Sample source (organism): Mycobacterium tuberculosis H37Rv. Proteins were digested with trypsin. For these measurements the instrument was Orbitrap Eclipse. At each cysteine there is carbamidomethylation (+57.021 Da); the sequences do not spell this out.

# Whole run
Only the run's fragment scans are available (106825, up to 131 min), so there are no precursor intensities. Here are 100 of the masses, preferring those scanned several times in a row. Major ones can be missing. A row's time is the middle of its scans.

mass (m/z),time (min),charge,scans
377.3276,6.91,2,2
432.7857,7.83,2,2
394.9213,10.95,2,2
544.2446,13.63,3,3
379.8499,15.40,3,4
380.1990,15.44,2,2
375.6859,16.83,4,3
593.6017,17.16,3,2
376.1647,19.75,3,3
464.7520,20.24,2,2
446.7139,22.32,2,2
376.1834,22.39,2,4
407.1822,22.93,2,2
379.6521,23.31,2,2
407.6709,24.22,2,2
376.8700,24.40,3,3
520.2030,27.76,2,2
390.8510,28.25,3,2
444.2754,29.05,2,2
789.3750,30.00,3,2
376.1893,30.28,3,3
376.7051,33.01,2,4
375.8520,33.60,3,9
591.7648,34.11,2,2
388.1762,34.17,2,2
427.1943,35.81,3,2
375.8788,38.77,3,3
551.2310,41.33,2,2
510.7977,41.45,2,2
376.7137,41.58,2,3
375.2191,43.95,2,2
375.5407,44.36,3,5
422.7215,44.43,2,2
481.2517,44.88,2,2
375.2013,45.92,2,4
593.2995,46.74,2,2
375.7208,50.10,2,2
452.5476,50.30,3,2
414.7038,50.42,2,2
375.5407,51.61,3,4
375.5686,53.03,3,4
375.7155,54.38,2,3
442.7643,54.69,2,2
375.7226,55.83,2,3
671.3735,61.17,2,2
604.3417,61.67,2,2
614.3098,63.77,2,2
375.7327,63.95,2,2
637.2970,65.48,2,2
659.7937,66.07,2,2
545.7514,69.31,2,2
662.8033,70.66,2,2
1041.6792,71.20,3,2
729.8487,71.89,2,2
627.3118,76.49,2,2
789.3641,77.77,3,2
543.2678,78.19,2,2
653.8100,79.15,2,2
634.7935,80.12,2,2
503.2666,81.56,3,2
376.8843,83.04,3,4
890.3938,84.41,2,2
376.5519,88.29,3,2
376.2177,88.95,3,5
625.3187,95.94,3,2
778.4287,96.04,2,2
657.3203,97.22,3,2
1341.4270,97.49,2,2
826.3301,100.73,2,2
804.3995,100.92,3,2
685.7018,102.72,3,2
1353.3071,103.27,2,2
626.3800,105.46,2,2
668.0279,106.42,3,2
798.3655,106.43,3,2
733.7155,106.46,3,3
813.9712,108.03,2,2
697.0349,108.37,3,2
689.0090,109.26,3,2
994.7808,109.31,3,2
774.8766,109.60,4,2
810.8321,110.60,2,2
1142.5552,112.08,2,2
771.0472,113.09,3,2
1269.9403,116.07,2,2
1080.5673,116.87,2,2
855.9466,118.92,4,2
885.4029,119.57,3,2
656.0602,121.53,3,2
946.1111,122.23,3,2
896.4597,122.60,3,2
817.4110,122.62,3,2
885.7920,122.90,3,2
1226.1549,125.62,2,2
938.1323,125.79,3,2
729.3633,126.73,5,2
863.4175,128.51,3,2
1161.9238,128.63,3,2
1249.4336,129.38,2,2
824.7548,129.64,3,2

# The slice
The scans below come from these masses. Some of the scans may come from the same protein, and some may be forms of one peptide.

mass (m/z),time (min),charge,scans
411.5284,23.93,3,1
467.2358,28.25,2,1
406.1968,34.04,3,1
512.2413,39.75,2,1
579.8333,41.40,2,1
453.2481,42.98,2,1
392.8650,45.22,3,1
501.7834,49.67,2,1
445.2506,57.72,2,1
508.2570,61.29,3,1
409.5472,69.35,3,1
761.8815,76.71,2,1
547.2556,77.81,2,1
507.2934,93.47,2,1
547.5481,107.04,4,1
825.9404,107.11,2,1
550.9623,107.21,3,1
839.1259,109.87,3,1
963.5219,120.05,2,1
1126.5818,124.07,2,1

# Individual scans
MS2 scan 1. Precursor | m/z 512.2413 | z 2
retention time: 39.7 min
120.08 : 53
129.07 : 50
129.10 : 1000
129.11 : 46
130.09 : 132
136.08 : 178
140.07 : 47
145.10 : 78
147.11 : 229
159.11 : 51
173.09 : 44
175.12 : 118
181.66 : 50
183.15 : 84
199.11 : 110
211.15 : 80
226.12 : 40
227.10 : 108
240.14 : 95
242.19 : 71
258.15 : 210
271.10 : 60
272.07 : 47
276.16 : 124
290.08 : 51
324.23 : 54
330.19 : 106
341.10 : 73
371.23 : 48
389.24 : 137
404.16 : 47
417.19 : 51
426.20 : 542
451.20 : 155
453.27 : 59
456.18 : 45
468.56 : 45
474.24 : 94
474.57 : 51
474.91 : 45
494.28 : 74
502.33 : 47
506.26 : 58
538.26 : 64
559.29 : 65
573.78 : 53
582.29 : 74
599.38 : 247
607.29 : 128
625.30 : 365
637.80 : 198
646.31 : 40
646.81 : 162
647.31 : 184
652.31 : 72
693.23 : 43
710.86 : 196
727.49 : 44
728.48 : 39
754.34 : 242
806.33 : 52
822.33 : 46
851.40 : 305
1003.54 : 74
Likeliest peptide: ATPESFTDR (0.99)
From: DUF4185 domain-containing protein (Rv3707c, I6Y4C4)
Fragment ions: 120.08 is imm(F), 129.11 is imm(R), 145.10 is a2, 173.09 is b2, 175.12 is y1, 417.19 is y7-H2O²⁺, 426.20 is y7²⁺, 538.26 is y4, 607.29 is y5-H2O, 625.30 is y5, 754.34 is y6, 851.40 is y7
Another precursor seems to contribute: LKECCDKPLLEK/3 at m/z 511.60, with 147.11 is y1, 242.19 is b2, 276.16 is y2, 371.23 is b3, 389.24 is y3, 502.33 is y4, 599.38 is y5, 806.33 is b6

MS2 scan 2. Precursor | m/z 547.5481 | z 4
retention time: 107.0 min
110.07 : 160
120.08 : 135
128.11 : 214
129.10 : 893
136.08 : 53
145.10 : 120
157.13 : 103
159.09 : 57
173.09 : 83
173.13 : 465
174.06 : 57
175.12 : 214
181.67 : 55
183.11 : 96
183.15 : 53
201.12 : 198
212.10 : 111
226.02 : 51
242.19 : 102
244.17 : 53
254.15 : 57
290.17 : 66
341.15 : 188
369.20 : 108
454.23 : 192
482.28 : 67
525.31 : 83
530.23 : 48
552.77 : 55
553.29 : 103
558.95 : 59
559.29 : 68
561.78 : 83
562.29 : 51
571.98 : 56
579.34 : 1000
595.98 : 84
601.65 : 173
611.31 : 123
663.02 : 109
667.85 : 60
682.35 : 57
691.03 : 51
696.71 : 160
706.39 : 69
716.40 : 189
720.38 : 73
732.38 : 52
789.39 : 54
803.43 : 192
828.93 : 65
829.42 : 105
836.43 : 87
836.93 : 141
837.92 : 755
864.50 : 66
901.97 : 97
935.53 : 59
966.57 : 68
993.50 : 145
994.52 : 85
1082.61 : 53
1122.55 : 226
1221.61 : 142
Likeliest peptide: VTALKPNELVEW[+3.9949]SHPLGHR (0.90)
From: Uncharacterized protein Rv0088 (Rv0088, P9WM73)
Fragment ions: 110.07 is imm(H), 145.10 is internal TA-CO, 159.09 is imm(W), 173.09 is internal TA, 173.13 is a2, 175.12 is y1, 183.11 is b2-H2O, 201.12 is b2, 212.10 is internal PN, 242.19 is internal LK, 244.17 is a3, 254.15 is b3-H2O, 290.17 is y5²⁺, 341.15 is internal PNE, 369.20 is y3, 454.23 is internal PNEL, 482.28 is y4, 552.77 is y9-H2O²⁺, 558.95 is y14³⁺, 559.29 is y14³⁺ isotope, 561.78 is y9²⁺, 579.34 is y5, 601.65 is y15³⁺, 611.31 is y10²⁺, 663.02 is y17³⁺, 667.85 is y11²⁺, 696.71 is y18³⁺, 716.40 is y6, 732.38 is y12²⁺, 789.39 is y13²⁺, 803.43 is y7, 828.93 is y14-H2O²⁺, 829.42 is y14-NH3²⁺, 837.92 is y14²⁺, 901.97 is y15²⁺, 966.57 is b9, 993.50 is y8, 1122.55 is y9, 1221.61 is y10

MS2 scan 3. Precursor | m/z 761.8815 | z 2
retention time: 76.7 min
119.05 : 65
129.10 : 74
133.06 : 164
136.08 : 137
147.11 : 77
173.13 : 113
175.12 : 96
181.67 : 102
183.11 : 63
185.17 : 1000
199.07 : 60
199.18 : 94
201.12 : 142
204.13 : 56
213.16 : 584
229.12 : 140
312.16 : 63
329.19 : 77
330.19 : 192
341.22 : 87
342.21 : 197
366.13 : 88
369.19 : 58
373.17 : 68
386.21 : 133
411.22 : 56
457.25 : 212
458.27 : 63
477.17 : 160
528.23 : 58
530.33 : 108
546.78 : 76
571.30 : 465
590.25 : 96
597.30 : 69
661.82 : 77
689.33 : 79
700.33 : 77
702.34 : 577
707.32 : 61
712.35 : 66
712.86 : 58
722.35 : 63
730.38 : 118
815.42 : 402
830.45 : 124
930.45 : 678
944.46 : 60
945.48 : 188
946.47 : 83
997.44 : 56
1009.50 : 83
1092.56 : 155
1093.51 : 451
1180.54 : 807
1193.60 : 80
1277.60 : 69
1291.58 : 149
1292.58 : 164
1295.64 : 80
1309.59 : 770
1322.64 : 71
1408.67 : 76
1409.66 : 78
Likeliest peptide: VTETFDYHAAGAIK (0.90)
From: Uncharacterized protein Rv0088 (Rv0088, P9WM73) (or a close relative)
Fragment ions: 129.10 is y1-H2O, 136.08 is imm(Y), 147.11 is y1, 173.13 is a2, 183.11 is b2-H2O, 201.12 is b2, 312.16 is b3-H2O, 530.33 is y6, 546.78 is y10²⁺, 597.30 is y11²⁺, 661.82 is y12²⁺, 712.35 is y13²⁺, 830.45 is y8, 945.48 is y9, 1092.56 is y10, 1193.60 is y11, 1322.64 is y12
Another precursor seems to contribute: IVESYDLMNAGGPR/2 at m/z 761.38, with 175.12 is y1, 213.16 is b2, 329.19 is y3, 386.21 is y4, 457.25 is y5, 571.30 is y6, 702.34 is y7, 707.32 is b6, 815.42 is y8, 930.45 is y9, 1093.51 is y10, 1180.54 is y11, 1309.59 is y12

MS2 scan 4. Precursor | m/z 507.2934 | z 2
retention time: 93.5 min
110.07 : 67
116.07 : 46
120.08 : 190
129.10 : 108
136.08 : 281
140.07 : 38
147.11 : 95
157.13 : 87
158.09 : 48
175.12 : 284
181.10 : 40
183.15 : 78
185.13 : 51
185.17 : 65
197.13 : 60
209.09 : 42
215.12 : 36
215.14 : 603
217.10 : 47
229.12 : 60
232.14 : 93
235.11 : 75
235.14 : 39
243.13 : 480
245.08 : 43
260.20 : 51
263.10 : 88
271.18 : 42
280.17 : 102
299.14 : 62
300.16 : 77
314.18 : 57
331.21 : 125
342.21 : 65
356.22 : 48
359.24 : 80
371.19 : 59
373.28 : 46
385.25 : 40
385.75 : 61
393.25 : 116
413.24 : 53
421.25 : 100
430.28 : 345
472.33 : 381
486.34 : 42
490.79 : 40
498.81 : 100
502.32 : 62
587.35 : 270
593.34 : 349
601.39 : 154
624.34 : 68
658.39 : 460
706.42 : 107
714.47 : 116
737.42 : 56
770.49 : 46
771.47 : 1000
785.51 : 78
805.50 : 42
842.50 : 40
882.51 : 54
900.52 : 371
Likeliest peptide: [-17.0265]-QPVLYVVGR (0.99)
From: ATP synthase gamma chain (atpG, P9WPU9)
Fragment ions: 136.08 is imm(Y), 158.09 is y1-NH3, 175.12 is y1, 181.10 is a2, 209.09 is b2, 215.12 is y2-NH3, 232.14 is y2, 280.17 is a3, 331.21 is y3, 393.25 is a4, 421.25 is b4, 430.28 is y4, 593.34 is y5, 706.42 is y6, 805.50 is y7
Another precursor seems to contribute: IELADIALR/2 at m/z 507.30, with 243.13 is b2, 356.22 is b3, 359.24 is y3, 472.33 is y4, 587.35 is y5, 658.39 is y6, 771.47 is y7, 900.52 is y8

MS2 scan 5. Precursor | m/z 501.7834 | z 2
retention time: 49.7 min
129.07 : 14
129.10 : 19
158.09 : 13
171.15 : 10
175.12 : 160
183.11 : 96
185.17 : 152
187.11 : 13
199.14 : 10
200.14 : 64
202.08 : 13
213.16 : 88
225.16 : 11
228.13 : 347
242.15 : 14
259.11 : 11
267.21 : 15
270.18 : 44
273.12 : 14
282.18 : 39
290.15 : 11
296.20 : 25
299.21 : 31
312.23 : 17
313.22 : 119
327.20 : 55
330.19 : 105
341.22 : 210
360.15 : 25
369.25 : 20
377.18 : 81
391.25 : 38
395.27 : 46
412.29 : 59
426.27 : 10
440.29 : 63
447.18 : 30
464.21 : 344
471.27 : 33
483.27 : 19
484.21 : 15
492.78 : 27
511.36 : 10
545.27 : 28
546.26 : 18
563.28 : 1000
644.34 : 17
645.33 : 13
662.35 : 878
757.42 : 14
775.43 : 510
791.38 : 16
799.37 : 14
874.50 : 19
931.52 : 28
Likeliest peptide: AGVLVVSSDR (0.99)
From: ATP synthase gamma chain (atpG, P9WPU9)
Fragment ions: 129.07 is b2, 158.09 is y1-NH3, 171.15 is internal VV-CO, 175.12 is y1, 185.17 is internal VL-CO, 187.11 is internal VS, 199.14 is internal VV, 200.14 is a3, 213.16 is internal VL, 228.13 is b3, 270.18 is internal GVL, 273.12 is y2-NH3, 290.15 is y2, 312.23 is internal VLV, 313.22 is a4, 341.22 is b4, 360.15 is y3-NH3, 369.25 is internal GVLV, 377.18 is y3, 412.29 is a5, 440.29 is b5, 447.18 is y4-NH3, 464.21 is y4, 492.78 is prec-H2O²⁺, 545.27 is y5-H2O, 546.26 is y5-NH3, 563.28 is y5, 644.34 is y6-H2O, 662.35 is y6, 757.42 is y7-H2O, 775.43 is y7, 874.50 is y8, 931.52 is y9

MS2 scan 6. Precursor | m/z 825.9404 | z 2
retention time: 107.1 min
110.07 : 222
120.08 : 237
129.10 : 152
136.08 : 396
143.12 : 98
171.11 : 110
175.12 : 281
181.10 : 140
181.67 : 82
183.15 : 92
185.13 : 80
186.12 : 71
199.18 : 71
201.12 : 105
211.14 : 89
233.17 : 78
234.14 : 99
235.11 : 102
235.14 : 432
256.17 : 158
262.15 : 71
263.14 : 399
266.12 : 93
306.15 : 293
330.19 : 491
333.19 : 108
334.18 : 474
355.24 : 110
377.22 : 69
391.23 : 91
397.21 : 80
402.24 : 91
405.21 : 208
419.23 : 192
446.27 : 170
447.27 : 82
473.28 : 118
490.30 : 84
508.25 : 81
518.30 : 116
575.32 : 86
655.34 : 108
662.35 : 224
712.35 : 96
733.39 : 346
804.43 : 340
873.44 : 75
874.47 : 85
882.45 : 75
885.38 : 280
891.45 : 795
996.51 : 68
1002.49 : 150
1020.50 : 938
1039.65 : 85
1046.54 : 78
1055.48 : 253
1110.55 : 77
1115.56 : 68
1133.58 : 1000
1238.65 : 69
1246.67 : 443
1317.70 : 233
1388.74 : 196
Likeliest peptide: VYAALLESAASELASR (0.99)
From: ATP synthase gamma chain (atpG, P9WPU9)
Fragment ions: 136.08 is imm(Y), 175.12 is y1, 185.13 is internal AL, 235.11 is internal YA, 235.14 is a2, 256.17 is internal AAL, 262.15 is y2, 263.14 is b2, 306.15 is internal YAA, 333.19 is y3, 334.18 is b3, 377.22 is a4, 405.21 is b4, 419.23 is internal YAAL, 446.27 is y4, 490.30 is a5, 518.30 is b5, 575.32 is y5, 662.35 is y6, 733.39 is y7, 804.43 is y8, 873.44 is y9-H2O, 891.45 is y9, 1002.49 is y10-H2O, 1020.50 is y10, 1133.58 is y11, 1246.67 is y12, 1317.70 is y13, 1388.74 is y14

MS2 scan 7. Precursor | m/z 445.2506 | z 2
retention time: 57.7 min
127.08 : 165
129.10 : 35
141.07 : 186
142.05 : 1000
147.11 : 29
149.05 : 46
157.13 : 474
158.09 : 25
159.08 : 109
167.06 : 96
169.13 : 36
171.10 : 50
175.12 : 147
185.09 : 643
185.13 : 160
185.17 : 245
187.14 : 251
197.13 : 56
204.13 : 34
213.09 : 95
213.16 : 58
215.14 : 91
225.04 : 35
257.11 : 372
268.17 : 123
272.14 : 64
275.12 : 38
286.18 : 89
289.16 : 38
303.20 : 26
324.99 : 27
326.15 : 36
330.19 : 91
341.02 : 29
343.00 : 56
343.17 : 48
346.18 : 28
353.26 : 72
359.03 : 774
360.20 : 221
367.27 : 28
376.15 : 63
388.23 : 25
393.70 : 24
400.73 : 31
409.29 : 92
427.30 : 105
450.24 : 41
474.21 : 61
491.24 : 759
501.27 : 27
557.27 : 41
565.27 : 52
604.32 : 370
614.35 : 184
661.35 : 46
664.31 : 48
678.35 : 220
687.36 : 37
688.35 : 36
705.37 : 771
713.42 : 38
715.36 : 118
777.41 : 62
Likeliest peptide: ALTLMANR (0.99)
From: ATP synthase gamma chain (atpG, P9WPU9)
Fragment ions: 157.13 is a2, 158.09 is y1-NH3, 175.12 is y1, 185.13 is b2, 268.17 is b3-H2O, 272.14 is y2-NH3, 286.18 is b3, 289.16 is y2, 343.17 is y3-NH3, 346.18 is internal TLM, 360.20 is y3, 400.73 is y7-H2O²⁺, 474.21 is y4-NH3, 491.24 is y4, 604.32 is y5, 687.36 is y6-H2O, 688.35 is y6-NH3, 705.37 is y6

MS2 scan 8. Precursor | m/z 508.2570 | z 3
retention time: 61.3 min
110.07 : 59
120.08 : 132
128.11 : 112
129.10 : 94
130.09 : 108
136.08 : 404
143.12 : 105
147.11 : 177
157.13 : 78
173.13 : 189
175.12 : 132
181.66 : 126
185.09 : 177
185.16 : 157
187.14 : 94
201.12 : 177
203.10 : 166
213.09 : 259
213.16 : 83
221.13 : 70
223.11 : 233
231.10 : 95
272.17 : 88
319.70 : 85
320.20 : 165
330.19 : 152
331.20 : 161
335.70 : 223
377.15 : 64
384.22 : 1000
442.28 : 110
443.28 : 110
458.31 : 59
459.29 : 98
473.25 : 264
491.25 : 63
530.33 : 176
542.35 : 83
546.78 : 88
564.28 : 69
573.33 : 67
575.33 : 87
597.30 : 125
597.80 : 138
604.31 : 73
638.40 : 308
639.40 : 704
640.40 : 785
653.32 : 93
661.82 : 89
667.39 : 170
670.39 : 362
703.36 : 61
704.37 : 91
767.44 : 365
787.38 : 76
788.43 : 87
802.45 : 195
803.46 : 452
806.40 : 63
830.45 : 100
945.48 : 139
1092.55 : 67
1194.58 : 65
Same neutral mass as scan 3, in a different charge state, but 15 min earlier. Recurring here: that scan's y1, y6, y8, y9, y10, y10²⁺, y11²⁺ and y12²⁺.
Likeliest peptide: VTETFDYHAAGAIK (0.99)
From: Uncharacterized protein Rv0088 (Rv0088, P9WM73) (or a close relative)
Fragment ions: 110.07 is imm(H), 120.08 is imm(F), 129.10 is y1-H2O, 130.09 is y1-NH3, 136.08 is imm(Y), 147.11 is y1, 173.13 is a2, 201.12 is b2, 459.29 is y5, 473.25 is y9²⁺, 530.33 is y6, 546.78 is y10²⁺, 597.30 is y11²⁺, 597.80 is y11²⁺ isotope, 653.32 is y12-NH3²⁺, 661.82 is y12²⁺, 667.39 is y7, 830.45 is y8, 945.48 is y9, 1092.55 is y10

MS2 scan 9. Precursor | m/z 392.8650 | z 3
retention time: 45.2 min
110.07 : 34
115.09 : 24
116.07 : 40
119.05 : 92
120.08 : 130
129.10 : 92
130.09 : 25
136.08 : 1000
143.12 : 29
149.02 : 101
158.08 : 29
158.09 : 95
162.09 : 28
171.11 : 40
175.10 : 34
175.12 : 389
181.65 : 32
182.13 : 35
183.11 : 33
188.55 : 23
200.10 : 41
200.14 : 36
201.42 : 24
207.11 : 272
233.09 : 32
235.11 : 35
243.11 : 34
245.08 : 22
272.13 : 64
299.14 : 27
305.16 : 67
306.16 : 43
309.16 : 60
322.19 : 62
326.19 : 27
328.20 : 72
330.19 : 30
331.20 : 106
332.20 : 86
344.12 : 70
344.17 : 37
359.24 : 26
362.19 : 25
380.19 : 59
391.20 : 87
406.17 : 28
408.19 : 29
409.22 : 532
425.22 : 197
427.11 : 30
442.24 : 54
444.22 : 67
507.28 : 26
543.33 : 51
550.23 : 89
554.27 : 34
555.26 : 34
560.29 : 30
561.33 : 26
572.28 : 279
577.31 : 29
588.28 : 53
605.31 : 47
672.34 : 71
Likeliest peptide: KAQNYYSFR (0.99)
From: ATP synthase gamma chain (atpG, P9WPU9)
Fragment ions: 120.08 is imm(F), 136.08 is imm(Y), 158.09 is y1-NH3, 175.12 is y1, 182.13 is b2-H2O, 183.11 is b2-NH3, 200.10 is internal AQ, 200.14 is b2, 207.11 is internal SF-CO, 235.11 is internal SF, 243.11 is internal QN, 305.16 is y2-NH3, 322.19 is y2, 328.20 is b3, 406.17 is internal QNY, 409.22 is y3, 425.22 is b4-NH3, 442.24 is b4, 554.27 is y4-H2O, 555.26 is y4-NH3, 572.28 is y4, 577.31 is a5, 588.28 is b5-NH3, 605.31 is b5

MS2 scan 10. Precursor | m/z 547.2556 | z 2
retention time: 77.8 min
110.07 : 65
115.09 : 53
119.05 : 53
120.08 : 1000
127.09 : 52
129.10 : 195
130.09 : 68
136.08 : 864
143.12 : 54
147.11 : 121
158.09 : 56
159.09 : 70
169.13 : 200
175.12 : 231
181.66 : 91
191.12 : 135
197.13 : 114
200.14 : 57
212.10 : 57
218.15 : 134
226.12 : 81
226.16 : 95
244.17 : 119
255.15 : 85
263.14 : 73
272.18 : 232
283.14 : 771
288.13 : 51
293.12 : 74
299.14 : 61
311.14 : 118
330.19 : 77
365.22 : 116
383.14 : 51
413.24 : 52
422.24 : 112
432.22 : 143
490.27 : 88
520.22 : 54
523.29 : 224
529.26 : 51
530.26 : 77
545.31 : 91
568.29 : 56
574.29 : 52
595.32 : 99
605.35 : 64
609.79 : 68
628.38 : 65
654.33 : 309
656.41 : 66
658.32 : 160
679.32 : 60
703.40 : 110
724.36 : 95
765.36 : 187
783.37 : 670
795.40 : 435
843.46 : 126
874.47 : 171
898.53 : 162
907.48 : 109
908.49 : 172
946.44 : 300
Likeliest peptide: FYEMTGFAK (0.99)
From: Uncharacterized protein Rv0088 (Rv0088, P9WM73) (or a close relative)
Fragment ions: 120.08 is imm(F), 129.10 is y1-H2O, 130.09 is y1-NH3, 136.08 is imm(Y), 147.11 is y1, 200.14 is y2-H2O, 218.15 is y2, 283.14 is a2, 293.12 is internal YE, 311.14 is b2, 365.22 is y3, 422.24 is y4, 523.29 is y5, 654.33 is y6, 765.36 is y7-H2O, 783.37 is y7, 946.44 is y8

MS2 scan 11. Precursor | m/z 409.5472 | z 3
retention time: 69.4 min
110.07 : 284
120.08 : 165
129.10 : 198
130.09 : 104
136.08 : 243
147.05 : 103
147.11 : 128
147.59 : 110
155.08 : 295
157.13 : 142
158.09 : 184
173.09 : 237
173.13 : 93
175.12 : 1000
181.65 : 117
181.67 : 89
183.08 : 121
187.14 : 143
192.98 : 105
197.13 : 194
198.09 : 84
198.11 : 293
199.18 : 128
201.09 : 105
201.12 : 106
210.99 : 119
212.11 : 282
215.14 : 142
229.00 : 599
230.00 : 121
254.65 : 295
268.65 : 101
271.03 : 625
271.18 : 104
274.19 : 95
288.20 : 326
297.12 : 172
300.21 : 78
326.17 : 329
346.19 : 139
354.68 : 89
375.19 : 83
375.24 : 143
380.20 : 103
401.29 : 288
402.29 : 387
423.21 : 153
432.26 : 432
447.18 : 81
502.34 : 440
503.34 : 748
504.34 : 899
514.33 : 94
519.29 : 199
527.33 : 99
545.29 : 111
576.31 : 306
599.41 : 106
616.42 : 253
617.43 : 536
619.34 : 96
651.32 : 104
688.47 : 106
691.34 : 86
Likeliest peptide: HRELDGSGTVR (0.99)
From: Uncharacterized protein Rv0088 (Rv0088, P9WM73) (or a close relative)
Fragment ions: 110.07 is imm(H), 147.59 is b2²⁺, 158.09 is y1-NH3, 175.12 is y1, 212.11 is b3²⁺, 268.65 is b4²⁺, 274.19 is y2, 326.17 is b5²⁺, 354.68 is b6²⁺, 375.24 is y3, 423.21 is b3, 432.26 is y4, 519.29 is y5, 545.29 is y10²⁺, 576.31 is y6, 651.32 is b5, 691.34 is y7

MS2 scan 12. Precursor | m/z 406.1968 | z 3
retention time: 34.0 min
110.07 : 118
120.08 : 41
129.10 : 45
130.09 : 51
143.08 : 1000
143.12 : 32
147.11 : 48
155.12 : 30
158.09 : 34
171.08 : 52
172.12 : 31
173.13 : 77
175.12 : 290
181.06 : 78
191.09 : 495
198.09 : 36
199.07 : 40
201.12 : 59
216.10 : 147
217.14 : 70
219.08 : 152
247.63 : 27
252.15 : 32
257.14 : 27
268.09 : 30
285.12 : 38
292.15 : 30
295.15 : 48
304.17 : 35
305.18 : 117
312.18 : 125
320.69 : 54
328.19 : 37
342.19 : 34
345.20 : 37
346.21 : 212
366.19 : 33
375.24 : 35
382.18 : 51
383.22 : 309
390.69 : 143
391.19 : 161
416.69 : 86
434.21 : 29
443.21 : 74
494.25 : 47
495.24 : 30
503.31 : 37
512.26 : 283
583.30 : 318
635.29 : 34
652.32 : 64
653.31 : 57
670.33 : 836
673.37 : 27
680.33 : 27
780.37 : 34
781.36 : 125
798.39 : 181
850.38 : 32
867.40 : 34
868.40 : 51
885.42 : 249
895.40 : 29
Likeliest peptide: SMLSQSAEAHR (0.99)
From: ATP synthase gamma chain (atpG, P9WPU9)
Fragment ions: 110.07 is imm(H), 158.09 is y1-NH3, 173.13 is internal LS-CO, 175.12 is y1, 191.09 is a2, 198.09 is internal SQ-H2O, 201.12 is internal LS, 216.10 is internal SQ, 219.08 is b2, 247.63 is y4-H2O²⁺, 292.15 is y5²⁺, 295.15 is y2-NH3, 304.17 is a3, 312.18 is y2, 366.19 is y3-NH3, 383.22 is y3, 390.69 is y7-H2O²⁺, 391.19 is y7-NH3²⁺, 434.21 is y8-H2O²⁺, 443.21 is y8²⁺, 494.25 is y4-H2O, 495.24 is y4-NH3, 512.26 is y4, 583.30 is y5, 652.32 is y6-H2O, 653.31 is y6-NH3, 670.33 is y6, 780.37 is y7-H2O, 781.36 is y7-NH3, 798.39 is y7, 868.40 is y8-NH3, 885.42 is y8

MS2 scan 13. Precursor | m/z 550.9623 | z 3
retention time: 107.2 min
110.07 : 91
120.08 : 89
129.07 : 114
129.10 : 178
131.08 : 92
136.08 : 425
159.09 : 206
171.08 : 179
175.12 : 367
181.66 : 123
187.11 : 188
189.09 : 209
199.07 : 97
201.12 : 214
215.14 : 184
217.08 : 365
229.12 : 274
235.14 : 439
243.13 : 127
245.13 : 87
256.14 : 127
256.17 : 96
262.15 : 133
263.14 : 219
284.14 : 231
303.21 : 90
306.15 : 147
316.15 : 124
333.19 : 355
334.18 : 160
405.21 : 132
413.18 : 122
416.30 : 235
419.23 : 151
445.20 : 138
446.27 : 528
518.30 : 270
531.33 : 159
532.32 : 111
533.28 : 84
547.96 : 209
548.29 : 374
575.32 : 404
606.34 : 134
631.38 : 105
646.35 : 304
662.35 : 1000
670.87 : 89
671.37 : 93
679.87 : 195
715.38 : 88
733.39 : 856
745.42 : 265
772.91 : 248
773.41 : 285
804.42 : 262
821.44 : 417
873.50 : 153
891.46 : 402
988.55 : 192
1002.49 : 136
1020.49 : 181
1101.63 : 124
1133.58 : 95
Same neutral mass as scan 6, at another charge and at about the same time. The peaks in common include that scan's y4, y5, y6, y7, y8, y9, y10 and y11.
Likeliest peptide: VYAALLESAASELASR (0.99)
From: ATP synthase gamma chain (atpG, P9WPU9)
Fragment ions: 136.08 is imm(Y), 175.12 is y1, 189.09 is internal ES-CO, 199.07 is internal ES-H2O, 215.14 is internal LE-CO, 217.08 is internal ES, 235.14 is a2, 243.13 is internal LE, 245.13 is b2-H2O, 256.17 is internal AAL, 262.15 is y2, 263.14 is b2, 306.15 is internal YAA, 333.19 is y3, 334.18 is b3, 405.21 is b4, 419.23 is internal YAAL, 446.27 is y4, 518.30 is b5, 575.32 is y5, 631.38 is b6, 662.35 is y6, 715.38 is y7-H2O, 733.39 is y7, 804.42 is y8, 891.46 is y9, 1002.49 is y10-H2O, 1020.49 is y10, 1133.58 is y11

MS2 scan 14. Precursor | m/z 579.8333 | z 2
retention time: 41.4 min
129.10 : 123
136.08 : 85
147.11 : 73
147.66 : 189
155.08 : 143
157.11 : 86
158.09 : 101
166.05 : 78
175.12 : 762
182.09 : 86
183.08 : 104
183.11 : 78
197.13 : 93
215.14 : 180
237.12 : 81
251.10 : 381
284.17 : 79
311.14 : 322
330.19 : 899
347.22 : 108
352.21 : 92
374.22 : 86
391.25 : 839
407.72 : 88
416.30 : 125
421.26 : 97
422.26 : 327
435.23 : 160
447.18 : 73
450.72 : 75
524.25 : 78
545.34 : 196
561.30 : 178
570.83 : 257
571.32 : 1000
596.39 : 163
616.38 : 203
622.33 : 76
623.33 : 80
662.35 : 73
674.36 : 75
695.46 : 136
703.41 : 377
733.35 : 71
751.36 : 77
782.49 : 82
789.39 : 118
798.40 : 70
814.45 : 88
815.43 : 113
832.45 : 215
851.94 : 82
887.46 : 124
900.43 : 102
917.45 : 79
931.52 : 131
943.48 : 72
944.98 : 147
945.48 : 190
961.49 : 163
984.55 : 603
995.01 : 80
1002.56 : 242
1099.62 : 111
Relative to scan 5, this peptide measures about 156.10 Da heavier. Shared peaks include that scan's y1, y6 and y9. Shifted by that mass: that scan's b5 to 596.39 (b6 here).
Likeliest peptide: RAGVLVVSSDR (0.95)
From: ATP synthase gamma chain (atpG, P9WPU9)
Fragment ions: 157.11 is y1-H2O, 158.09 is y1-NH3, 175.12 is y1, 447.18 is y4-NH3, 570.83 is prec-H2O²⁺, 571.32 is prec-NH3²⁺, 596.39 is b6, 662.35 is y6, 695.46 is b7, 782.49 is b8, 931.52 is y9, 984.55 is b10, 1002.56 is y10
Another precursor seems to contribute: QAQVDAGARPGTTTEESAELKR/4 at m/z 579.55, with 416.30 is y3, 545.34 is y4, 616.38 is y5, 703.41 is y6, 832.45 is y7, 961.49 is y8

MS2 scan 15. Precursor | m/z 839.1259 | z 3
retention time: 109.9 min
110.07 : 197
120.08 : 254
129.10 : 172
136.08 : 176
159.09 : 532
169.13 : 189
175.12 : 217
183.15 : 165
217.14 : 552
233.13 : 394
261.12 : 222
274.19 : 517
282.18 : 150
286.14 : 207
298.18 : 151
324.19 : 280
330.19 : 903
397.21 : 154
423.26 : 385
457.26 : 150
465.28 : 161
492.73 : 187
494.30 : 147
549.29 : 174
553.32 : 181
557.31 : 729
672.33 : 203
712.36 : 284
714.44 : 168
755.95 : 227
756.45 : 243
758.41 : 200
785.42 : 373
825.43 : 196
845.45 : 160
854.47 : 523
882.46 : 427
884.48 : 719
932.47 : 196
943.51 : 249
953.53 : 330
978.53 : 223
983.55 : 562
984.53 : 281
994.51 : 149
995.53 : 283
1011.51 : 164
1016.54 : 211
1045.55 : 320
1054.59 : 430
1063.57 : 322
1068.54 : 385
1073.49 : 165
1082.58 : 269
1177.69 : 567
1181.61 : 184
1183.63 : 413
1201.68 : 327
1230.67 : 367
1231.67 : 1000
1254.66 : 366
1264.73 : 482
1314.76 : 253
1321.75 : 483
Likeliest peptide: MLTTLAAEAALDHPLLVERPEPK (0.60) / none of these (0.40)
From: ATP synthase gamma chain (atpG, P9WPU9), if the peptide is right
Fragment ions: 110.07 is imm(H), 129.10 is y1-H2O, 217.14 is a2, 854.47 is y7, 978.53 is y18²⁺, 1063.57 is b20-NH3²⁺, 1177.69 is y10, 1183.63 is b12-H2O, 1314.76 is y11
Another precursor seems to contribute: ADVAGPLAVVLDAPDVR/2 at m/z 839.46, with 175.12 is y1, 274.19 is y2, 286.14 is b3, 557.31 is y5, 672.33 is y6, 785.42 is y7, 884.48 is y8, 983.55 is y9, 1054.59 is y10, 1264.73 is y12, 1321.75 is y13

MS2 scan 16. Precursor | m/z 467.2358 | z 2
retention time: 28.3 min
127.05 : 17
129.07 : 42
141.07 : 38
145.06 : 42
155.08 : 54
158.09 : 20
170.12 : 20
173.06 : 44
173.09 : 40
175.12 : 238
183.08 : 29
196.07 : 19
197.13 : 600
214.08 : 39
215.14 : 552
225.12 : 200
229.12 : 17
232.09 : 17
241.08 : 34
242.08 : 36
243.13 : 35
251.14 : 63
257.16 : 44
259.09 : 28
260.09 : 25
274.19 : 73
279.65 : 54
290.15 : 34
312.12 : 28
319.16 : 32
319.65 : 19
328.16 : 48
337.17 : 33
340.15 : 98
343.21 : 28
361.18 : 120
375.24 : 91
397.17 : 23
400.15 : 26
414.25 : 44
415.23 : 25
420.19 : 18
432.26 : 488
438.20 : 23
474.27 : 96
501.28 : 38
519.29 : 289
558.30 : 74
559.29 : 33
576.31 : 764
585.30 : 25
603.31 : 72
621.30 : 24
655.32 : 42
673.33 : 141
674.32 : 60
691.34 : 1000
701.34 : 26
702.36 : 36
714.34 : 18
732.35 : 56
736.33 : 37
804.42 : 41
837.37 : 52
Relative to scan 11, the neutral mass is about 293.16 Da lighter. Recurring here: scan 11's y1, y2, y3, y4, y5, y6 and y7.
Likeliest peptide: ELDGSGTVR (0.99)
From: Uncharacterized protein Rv0088 (Rv0088, P9WM73) (or a close relative)
Fragment ions: 127.05 is internal GS-H2O, 145.06 is internal GS, 158.09 is y1-NH3, 173.06 is internal DG, 175.12 is y1, 215.14 is a2, 225.12 is b2-H2O, 229.12 is internal LD, 242.08 is internal DGS-H2O, 243.13 is b2, 251.14 is y5-H2O²⁺, 257.16 is y2-NH3, 260.09 is internal DGS, 274.19 is y2, 279.65 is y6-H2O²⁺, 337.17 is y7-H2O²⁺, 340.15 is b3-H2O, 375.24 is y3, 397.17 is b4-H2O, 414.25 is y4-H2O, 415.23 is y4-NH3, 432.26 is y4, 501.28 is y5-H2O, 519.29 is y5, 558.30 is y6-H2O, 576.31 is y6, 673.33 is y7-H2O, 691.34 is y7, 804.42 is y8
Another precursor seems to contribute: EAEELADR/2 at m/z 466.72, with 290.15 is y2, 361.18 is y3, 474.27 is y4, 603.31 is y5, 732.35 is y6

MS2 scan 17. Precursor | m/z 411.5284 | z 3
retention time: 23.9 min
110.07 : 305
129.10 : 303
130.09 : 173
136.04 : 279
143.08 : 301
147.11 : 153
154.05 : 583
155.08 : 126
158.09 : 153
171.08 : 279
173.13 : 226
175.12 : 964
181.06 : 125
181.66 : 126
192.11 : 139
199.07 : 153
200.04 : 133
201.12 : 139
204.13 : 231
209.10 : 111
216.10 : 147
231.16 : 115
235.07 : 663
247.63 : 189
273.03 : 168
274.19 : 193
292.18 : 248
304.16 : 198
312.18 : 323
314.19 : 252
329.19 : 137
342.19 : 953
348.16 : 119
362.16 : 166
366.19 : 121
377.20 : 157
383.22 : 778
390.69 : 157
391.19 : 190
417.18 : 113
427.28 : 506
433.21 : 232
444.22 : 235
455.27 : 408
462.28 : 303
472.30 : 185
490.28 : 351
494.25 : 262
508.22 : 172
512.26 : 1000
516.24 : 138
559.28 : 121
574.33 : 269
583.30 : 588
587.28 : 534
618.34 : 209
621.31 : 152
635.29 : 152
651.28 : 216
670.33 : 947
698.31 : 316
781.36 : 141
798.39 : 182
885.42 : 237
Compared with scan 12, this peptide measures about 15.99 Da heavier. The peaks in common include scan 12's y1, y2, y3, y4, y5, y6, y7 and y8. Shifted by that mass: scan 12's b2 to 235.07.
Likeliest peptide: SM[+15.9949]LSQSAEAHR (0.99)
From: ATP synthase gamma chain (atpG, P9WPU9)
Fragment ions: 110.07 is imm(H), 158.09 is y1-NH3, 171.08 is b2-CH4SO, 173.13 is internal LS-CO, 175.12 is y1, 192.11 is y3²⁺, 201.12 is internal LS, 209.10 is internal AH, 216.10 is internal SQ, 235.07 is b2, 247.63 is y4-H2O²⁺, 312.18 is y2, 348.16 is b3, 366.19 is y3-NH3, 383.22 is y3, 390.69 is y7-H2O²⁺, 391.19 is y7-NH3²⁺, 417.18 is b4-H2O, 494.25 is y4-H2O, 512.26 is y4, 583.30 is y5, 670.33 is y6, 781.36 is y7-NH3, 798.39 is y7, 885.42 is y8

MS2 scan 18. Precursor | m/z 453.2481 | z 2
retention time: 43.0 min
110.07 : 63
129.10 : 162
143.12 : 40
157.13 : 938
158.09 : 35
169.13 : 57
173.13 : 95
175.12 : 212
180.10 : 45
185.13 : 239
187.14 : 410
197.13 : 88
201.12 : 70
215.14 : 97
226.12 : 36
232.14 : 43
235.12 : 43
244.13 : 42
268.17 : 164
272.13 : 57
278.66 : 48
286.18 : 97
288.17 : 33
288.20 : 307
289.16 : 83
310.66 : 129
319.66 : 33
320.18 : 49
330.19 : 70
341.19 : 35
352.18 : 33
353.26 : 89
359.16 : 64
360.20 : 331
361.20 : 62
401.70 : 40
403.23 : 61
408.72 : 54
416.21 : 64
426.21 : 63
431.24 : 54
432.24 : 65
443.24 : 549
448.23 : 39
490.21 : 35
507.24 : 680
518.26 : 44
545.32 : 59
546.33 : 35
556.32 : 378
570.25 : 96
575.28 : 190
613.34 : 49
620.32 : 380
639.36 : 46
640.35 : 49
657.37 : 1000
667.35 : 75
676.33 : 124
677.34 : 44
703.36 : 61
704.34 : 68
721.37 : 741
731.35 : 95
Relative to scan 7, this peptide measures about 16.00 Da heavier. Recurring here: that scan's b2, b3, y1, y2 and y3. Moved by the same mass: scan 7's y4 to 507.24, y5 to 620.32, y6 to 721.37.
Likeliest peptide: ALTLM[+15.9949]ANR (0.99)
From: ATP synthase gamma chain (atpG, P9WPU9)
Fragment ions: 157.13 is a2, 158.09 is y1-NH3, 175.12 is y1, 185.13 is b2, 187.14 is internal LT-CO, 197.13 is internal LT-H2O, 215.14 is internal LT, 268.17 is b3-H2O, 272.13 is y2-NH3, 278.66 is y5-CH4SO²⁺, 286.18 is b3, 289.16 is y2, 310.66 is y5²⁺, 352.18 is y6-H2O²⁺, 360.20 is y3, 408.72 is y7-H2O²⁺, 443.24 is y4-CH4SO, 490.21 is y4-NH3, 507.24 is y4, 556.32 is y5-CH4SO, 620.32 is y5, 657.37 is y6-CH4SO, 703.36 is y6-H2O, 704.34 is y6-NH3, 721.37 is y6
Another precursor seems to contribute: DKDPNLTGDDIR/3 at m/z 453.56, with 244.13 is b2, 288.20 is y2, 359.16 is b3, 403.23 is y3, 518.26 is y4, 570.25 is b5, 575.28 is y5, 676.33 is y6

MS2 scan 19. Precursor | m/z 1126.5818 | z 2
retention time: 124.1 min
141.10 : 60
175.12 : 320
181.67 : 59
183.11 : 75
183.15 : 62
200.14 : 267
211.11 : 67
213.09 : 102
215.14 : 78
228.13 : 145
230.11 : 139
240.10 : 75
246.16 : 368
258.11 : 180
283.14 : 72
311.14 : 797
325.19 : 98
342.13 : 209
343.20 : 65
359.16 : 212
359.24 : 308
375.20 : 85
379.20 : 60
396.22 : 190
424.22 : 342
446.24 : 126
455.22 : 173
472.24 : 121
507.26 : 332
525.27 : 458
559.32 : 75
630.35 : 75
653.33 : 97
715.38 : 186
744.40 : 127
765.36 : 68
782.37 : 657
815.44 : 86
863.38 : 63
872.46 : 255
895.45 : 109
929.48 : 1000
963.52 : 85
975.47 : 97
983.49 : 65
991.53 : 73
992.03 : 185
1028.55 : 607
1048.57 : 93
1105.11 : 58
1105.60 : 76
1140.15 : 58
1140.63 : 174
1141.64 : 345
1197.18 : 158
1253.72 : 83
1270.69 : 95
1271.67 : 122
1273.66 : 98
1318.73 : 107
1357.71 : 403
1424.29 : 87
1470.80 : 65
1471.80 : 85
Likeliest peptide: [-17.0265]-QAQITQEISEIVGGANALAEAR (0.99)
From: ATP synthase gamma chain (atpG, P9WPU9)
Fragment ions: 175.12 is y1, 215.14 is internal IT, 230.11 is internal TQ, 240.10 is internal QE-H2O, 246.16 is y2, 258.11 is internal QE, 283.14 is a3, 311.14 is b3, 359.16 is internal TQE, 375.20 is y3, 396.22 is a4, 424.22 is b4, 446.24 is y4, 472.24 is internal ITQE, 507.26 is b5-H2O, 525.27 is b5, 559.32 is y5, 653.33 is b6, 744.40 is y7, 782.37 is b7, 815.44 is y8, 872.46 is y9, 895.45 is b8, 929.48 is y10, 1028.55 is y11, 1141.64 is y12, 1357.71 is y14, 1470.80 is y15, 1471.80 is y15 isotope

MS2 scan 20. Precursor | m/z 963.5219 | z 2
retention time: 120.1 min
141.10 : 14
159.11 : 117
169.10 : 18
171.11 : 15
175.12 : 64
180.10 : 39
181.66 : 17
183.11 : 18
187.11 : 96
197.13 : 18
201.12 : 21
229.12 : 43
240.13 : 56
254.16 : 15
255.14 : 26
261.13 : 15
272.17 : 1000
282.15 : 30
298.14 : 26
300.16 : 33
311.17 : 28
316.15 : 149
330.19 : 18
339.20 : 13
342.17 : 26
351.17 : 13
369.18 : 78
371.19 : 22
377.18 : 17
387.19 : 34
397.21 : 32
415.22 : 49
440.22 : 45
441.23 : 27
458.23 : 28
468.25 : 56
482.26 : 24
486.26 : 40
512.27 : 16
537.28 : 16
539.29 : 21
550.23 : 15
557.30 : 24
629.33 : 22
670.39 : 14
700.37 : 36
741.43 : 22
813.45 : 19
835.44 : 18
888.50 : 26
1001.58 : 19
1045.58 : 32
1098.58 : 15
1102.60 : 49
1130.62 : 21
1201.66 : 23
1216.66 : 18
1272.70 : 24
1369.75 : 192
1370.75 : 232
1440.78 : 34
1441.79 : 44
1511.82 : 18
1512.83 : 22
Likeliest peptide: SVEVAAPAAELFAIVADPR (0.99)
From: Uncharacterized protein Rv0088 (Rv0088, P9WM73) (or a close relative)
Fragment ions: 159.11 is a2, 169.10 is b2-H2O, 171.11 is internal VA, 175.12 is y1, 187.11 is b2, 201.12 is internal VE-CO, 229.12 is internal VE, 240.13 is internal AAP, 255.14 is y2-NH3, 272.17 is y2, 282.15 is internal EVA-H2O, 298.14 is b3-H2O, 300.16 is internal EVA, 311.17 is internal AAPA, 316.15 is b3, 339.20 is internal VAAP, 369.18 is internal PAAE, 371.19 is internal EVAA, 397.21 is b4-H2O, 415.22 is b4, 468.25 is b5-H2O, 482.26 is internal PAAEL, 486.26 is b5, 539.29 is b6-H2O, 557.30 is b6, 629.33 is internal PAAELF, 670.39 is y6, 741.43 is y7, 888.50 is y8, 1001.58 is y9, 1130.62 is y10, 1201.66 is y11, 1272.70 is y12, 1369.75 is b14, 1370.75 is b14 isotope, 1440.78 is y14, 1441.79 is y14 isotope, 1511.82 is y15, 1512.83 is y15 isotope

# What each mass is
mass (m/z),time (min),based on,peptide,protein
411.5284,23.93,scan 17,SM[+15.9949]LSQSAEAHR,atpG
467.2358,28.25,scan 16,ELDGSGTVR,Rv0088 (or a close relative)
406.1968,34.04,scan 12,SMLSQSAEAHR,atpG
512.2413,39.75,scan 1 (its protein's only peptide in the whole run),ATPESFTDR,DUF4185 domain-containing protein (I6Y4C4) (rests on one peptide)
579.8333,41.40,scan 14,RAGVLVVSSDR,atpG
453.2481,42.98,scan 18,ALTLM[+15.9949]ANR,atpG
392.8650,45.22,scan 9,KAQNYYSFR,atpG
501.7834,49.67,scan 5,AGVLVVSSDR,atpG
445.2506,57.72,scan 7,ALTLMANR,atpG
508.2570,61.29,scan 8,VTETFDYHAAGAIK,Rv0088 (or a close relative)
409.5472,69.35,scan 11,HRELDGSGTVR,Rv0088 (or a close relative)
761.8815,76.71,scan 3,VTETFDYHAAGAIK,Rv0088 (or a close relative)
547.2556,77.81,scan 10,FYEMTGFAK,Rv0088 (or a close relative)
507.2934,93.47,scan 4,[-17.0265]-QPVLYVVGR,atpG
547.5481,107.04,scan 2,VTALKPNELVEW[+3.9949]SHPLGHR,Rv0088
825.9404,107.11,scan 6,VYAALLESAASELASR,atpG
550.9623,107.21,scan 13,VYAALLESAASELASR,atpG
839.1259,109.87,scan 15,MLTTLAAEAALDHPLLVERPEPK (uncertain),"atpG, if the peptide is right"
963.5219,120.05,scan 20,SVEVAAPAAELFAIVADPR,Rv0088 (or a close relative)
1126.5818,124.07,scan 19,[-17.0265]-QAQITQEISEIVGGANALAEAR,atpG

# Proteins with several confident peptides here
- Scans 2, 3, 8, 10, 11, 16 and 20: 6 peptides of Uncharacterized protein Rv0088 (Rv0088, P9WM73). These scans cover residues 81-99, 101-111, 143-161, 176-189 and 194-202 of its 224 residues. 5 of the peptides could also come from a close relative.
- Scans 4, 5, 6, 7, 9, 12, 13, 14, 17, 18 and 19: 8 peptides of ATP synthase gamma chain (atpG, P9WPU9). These scans cover residues 76-86, 113-130, 191-201, 242-257, 274-281 and 284-305 of its 305 residues. Scan 15 may belong here too.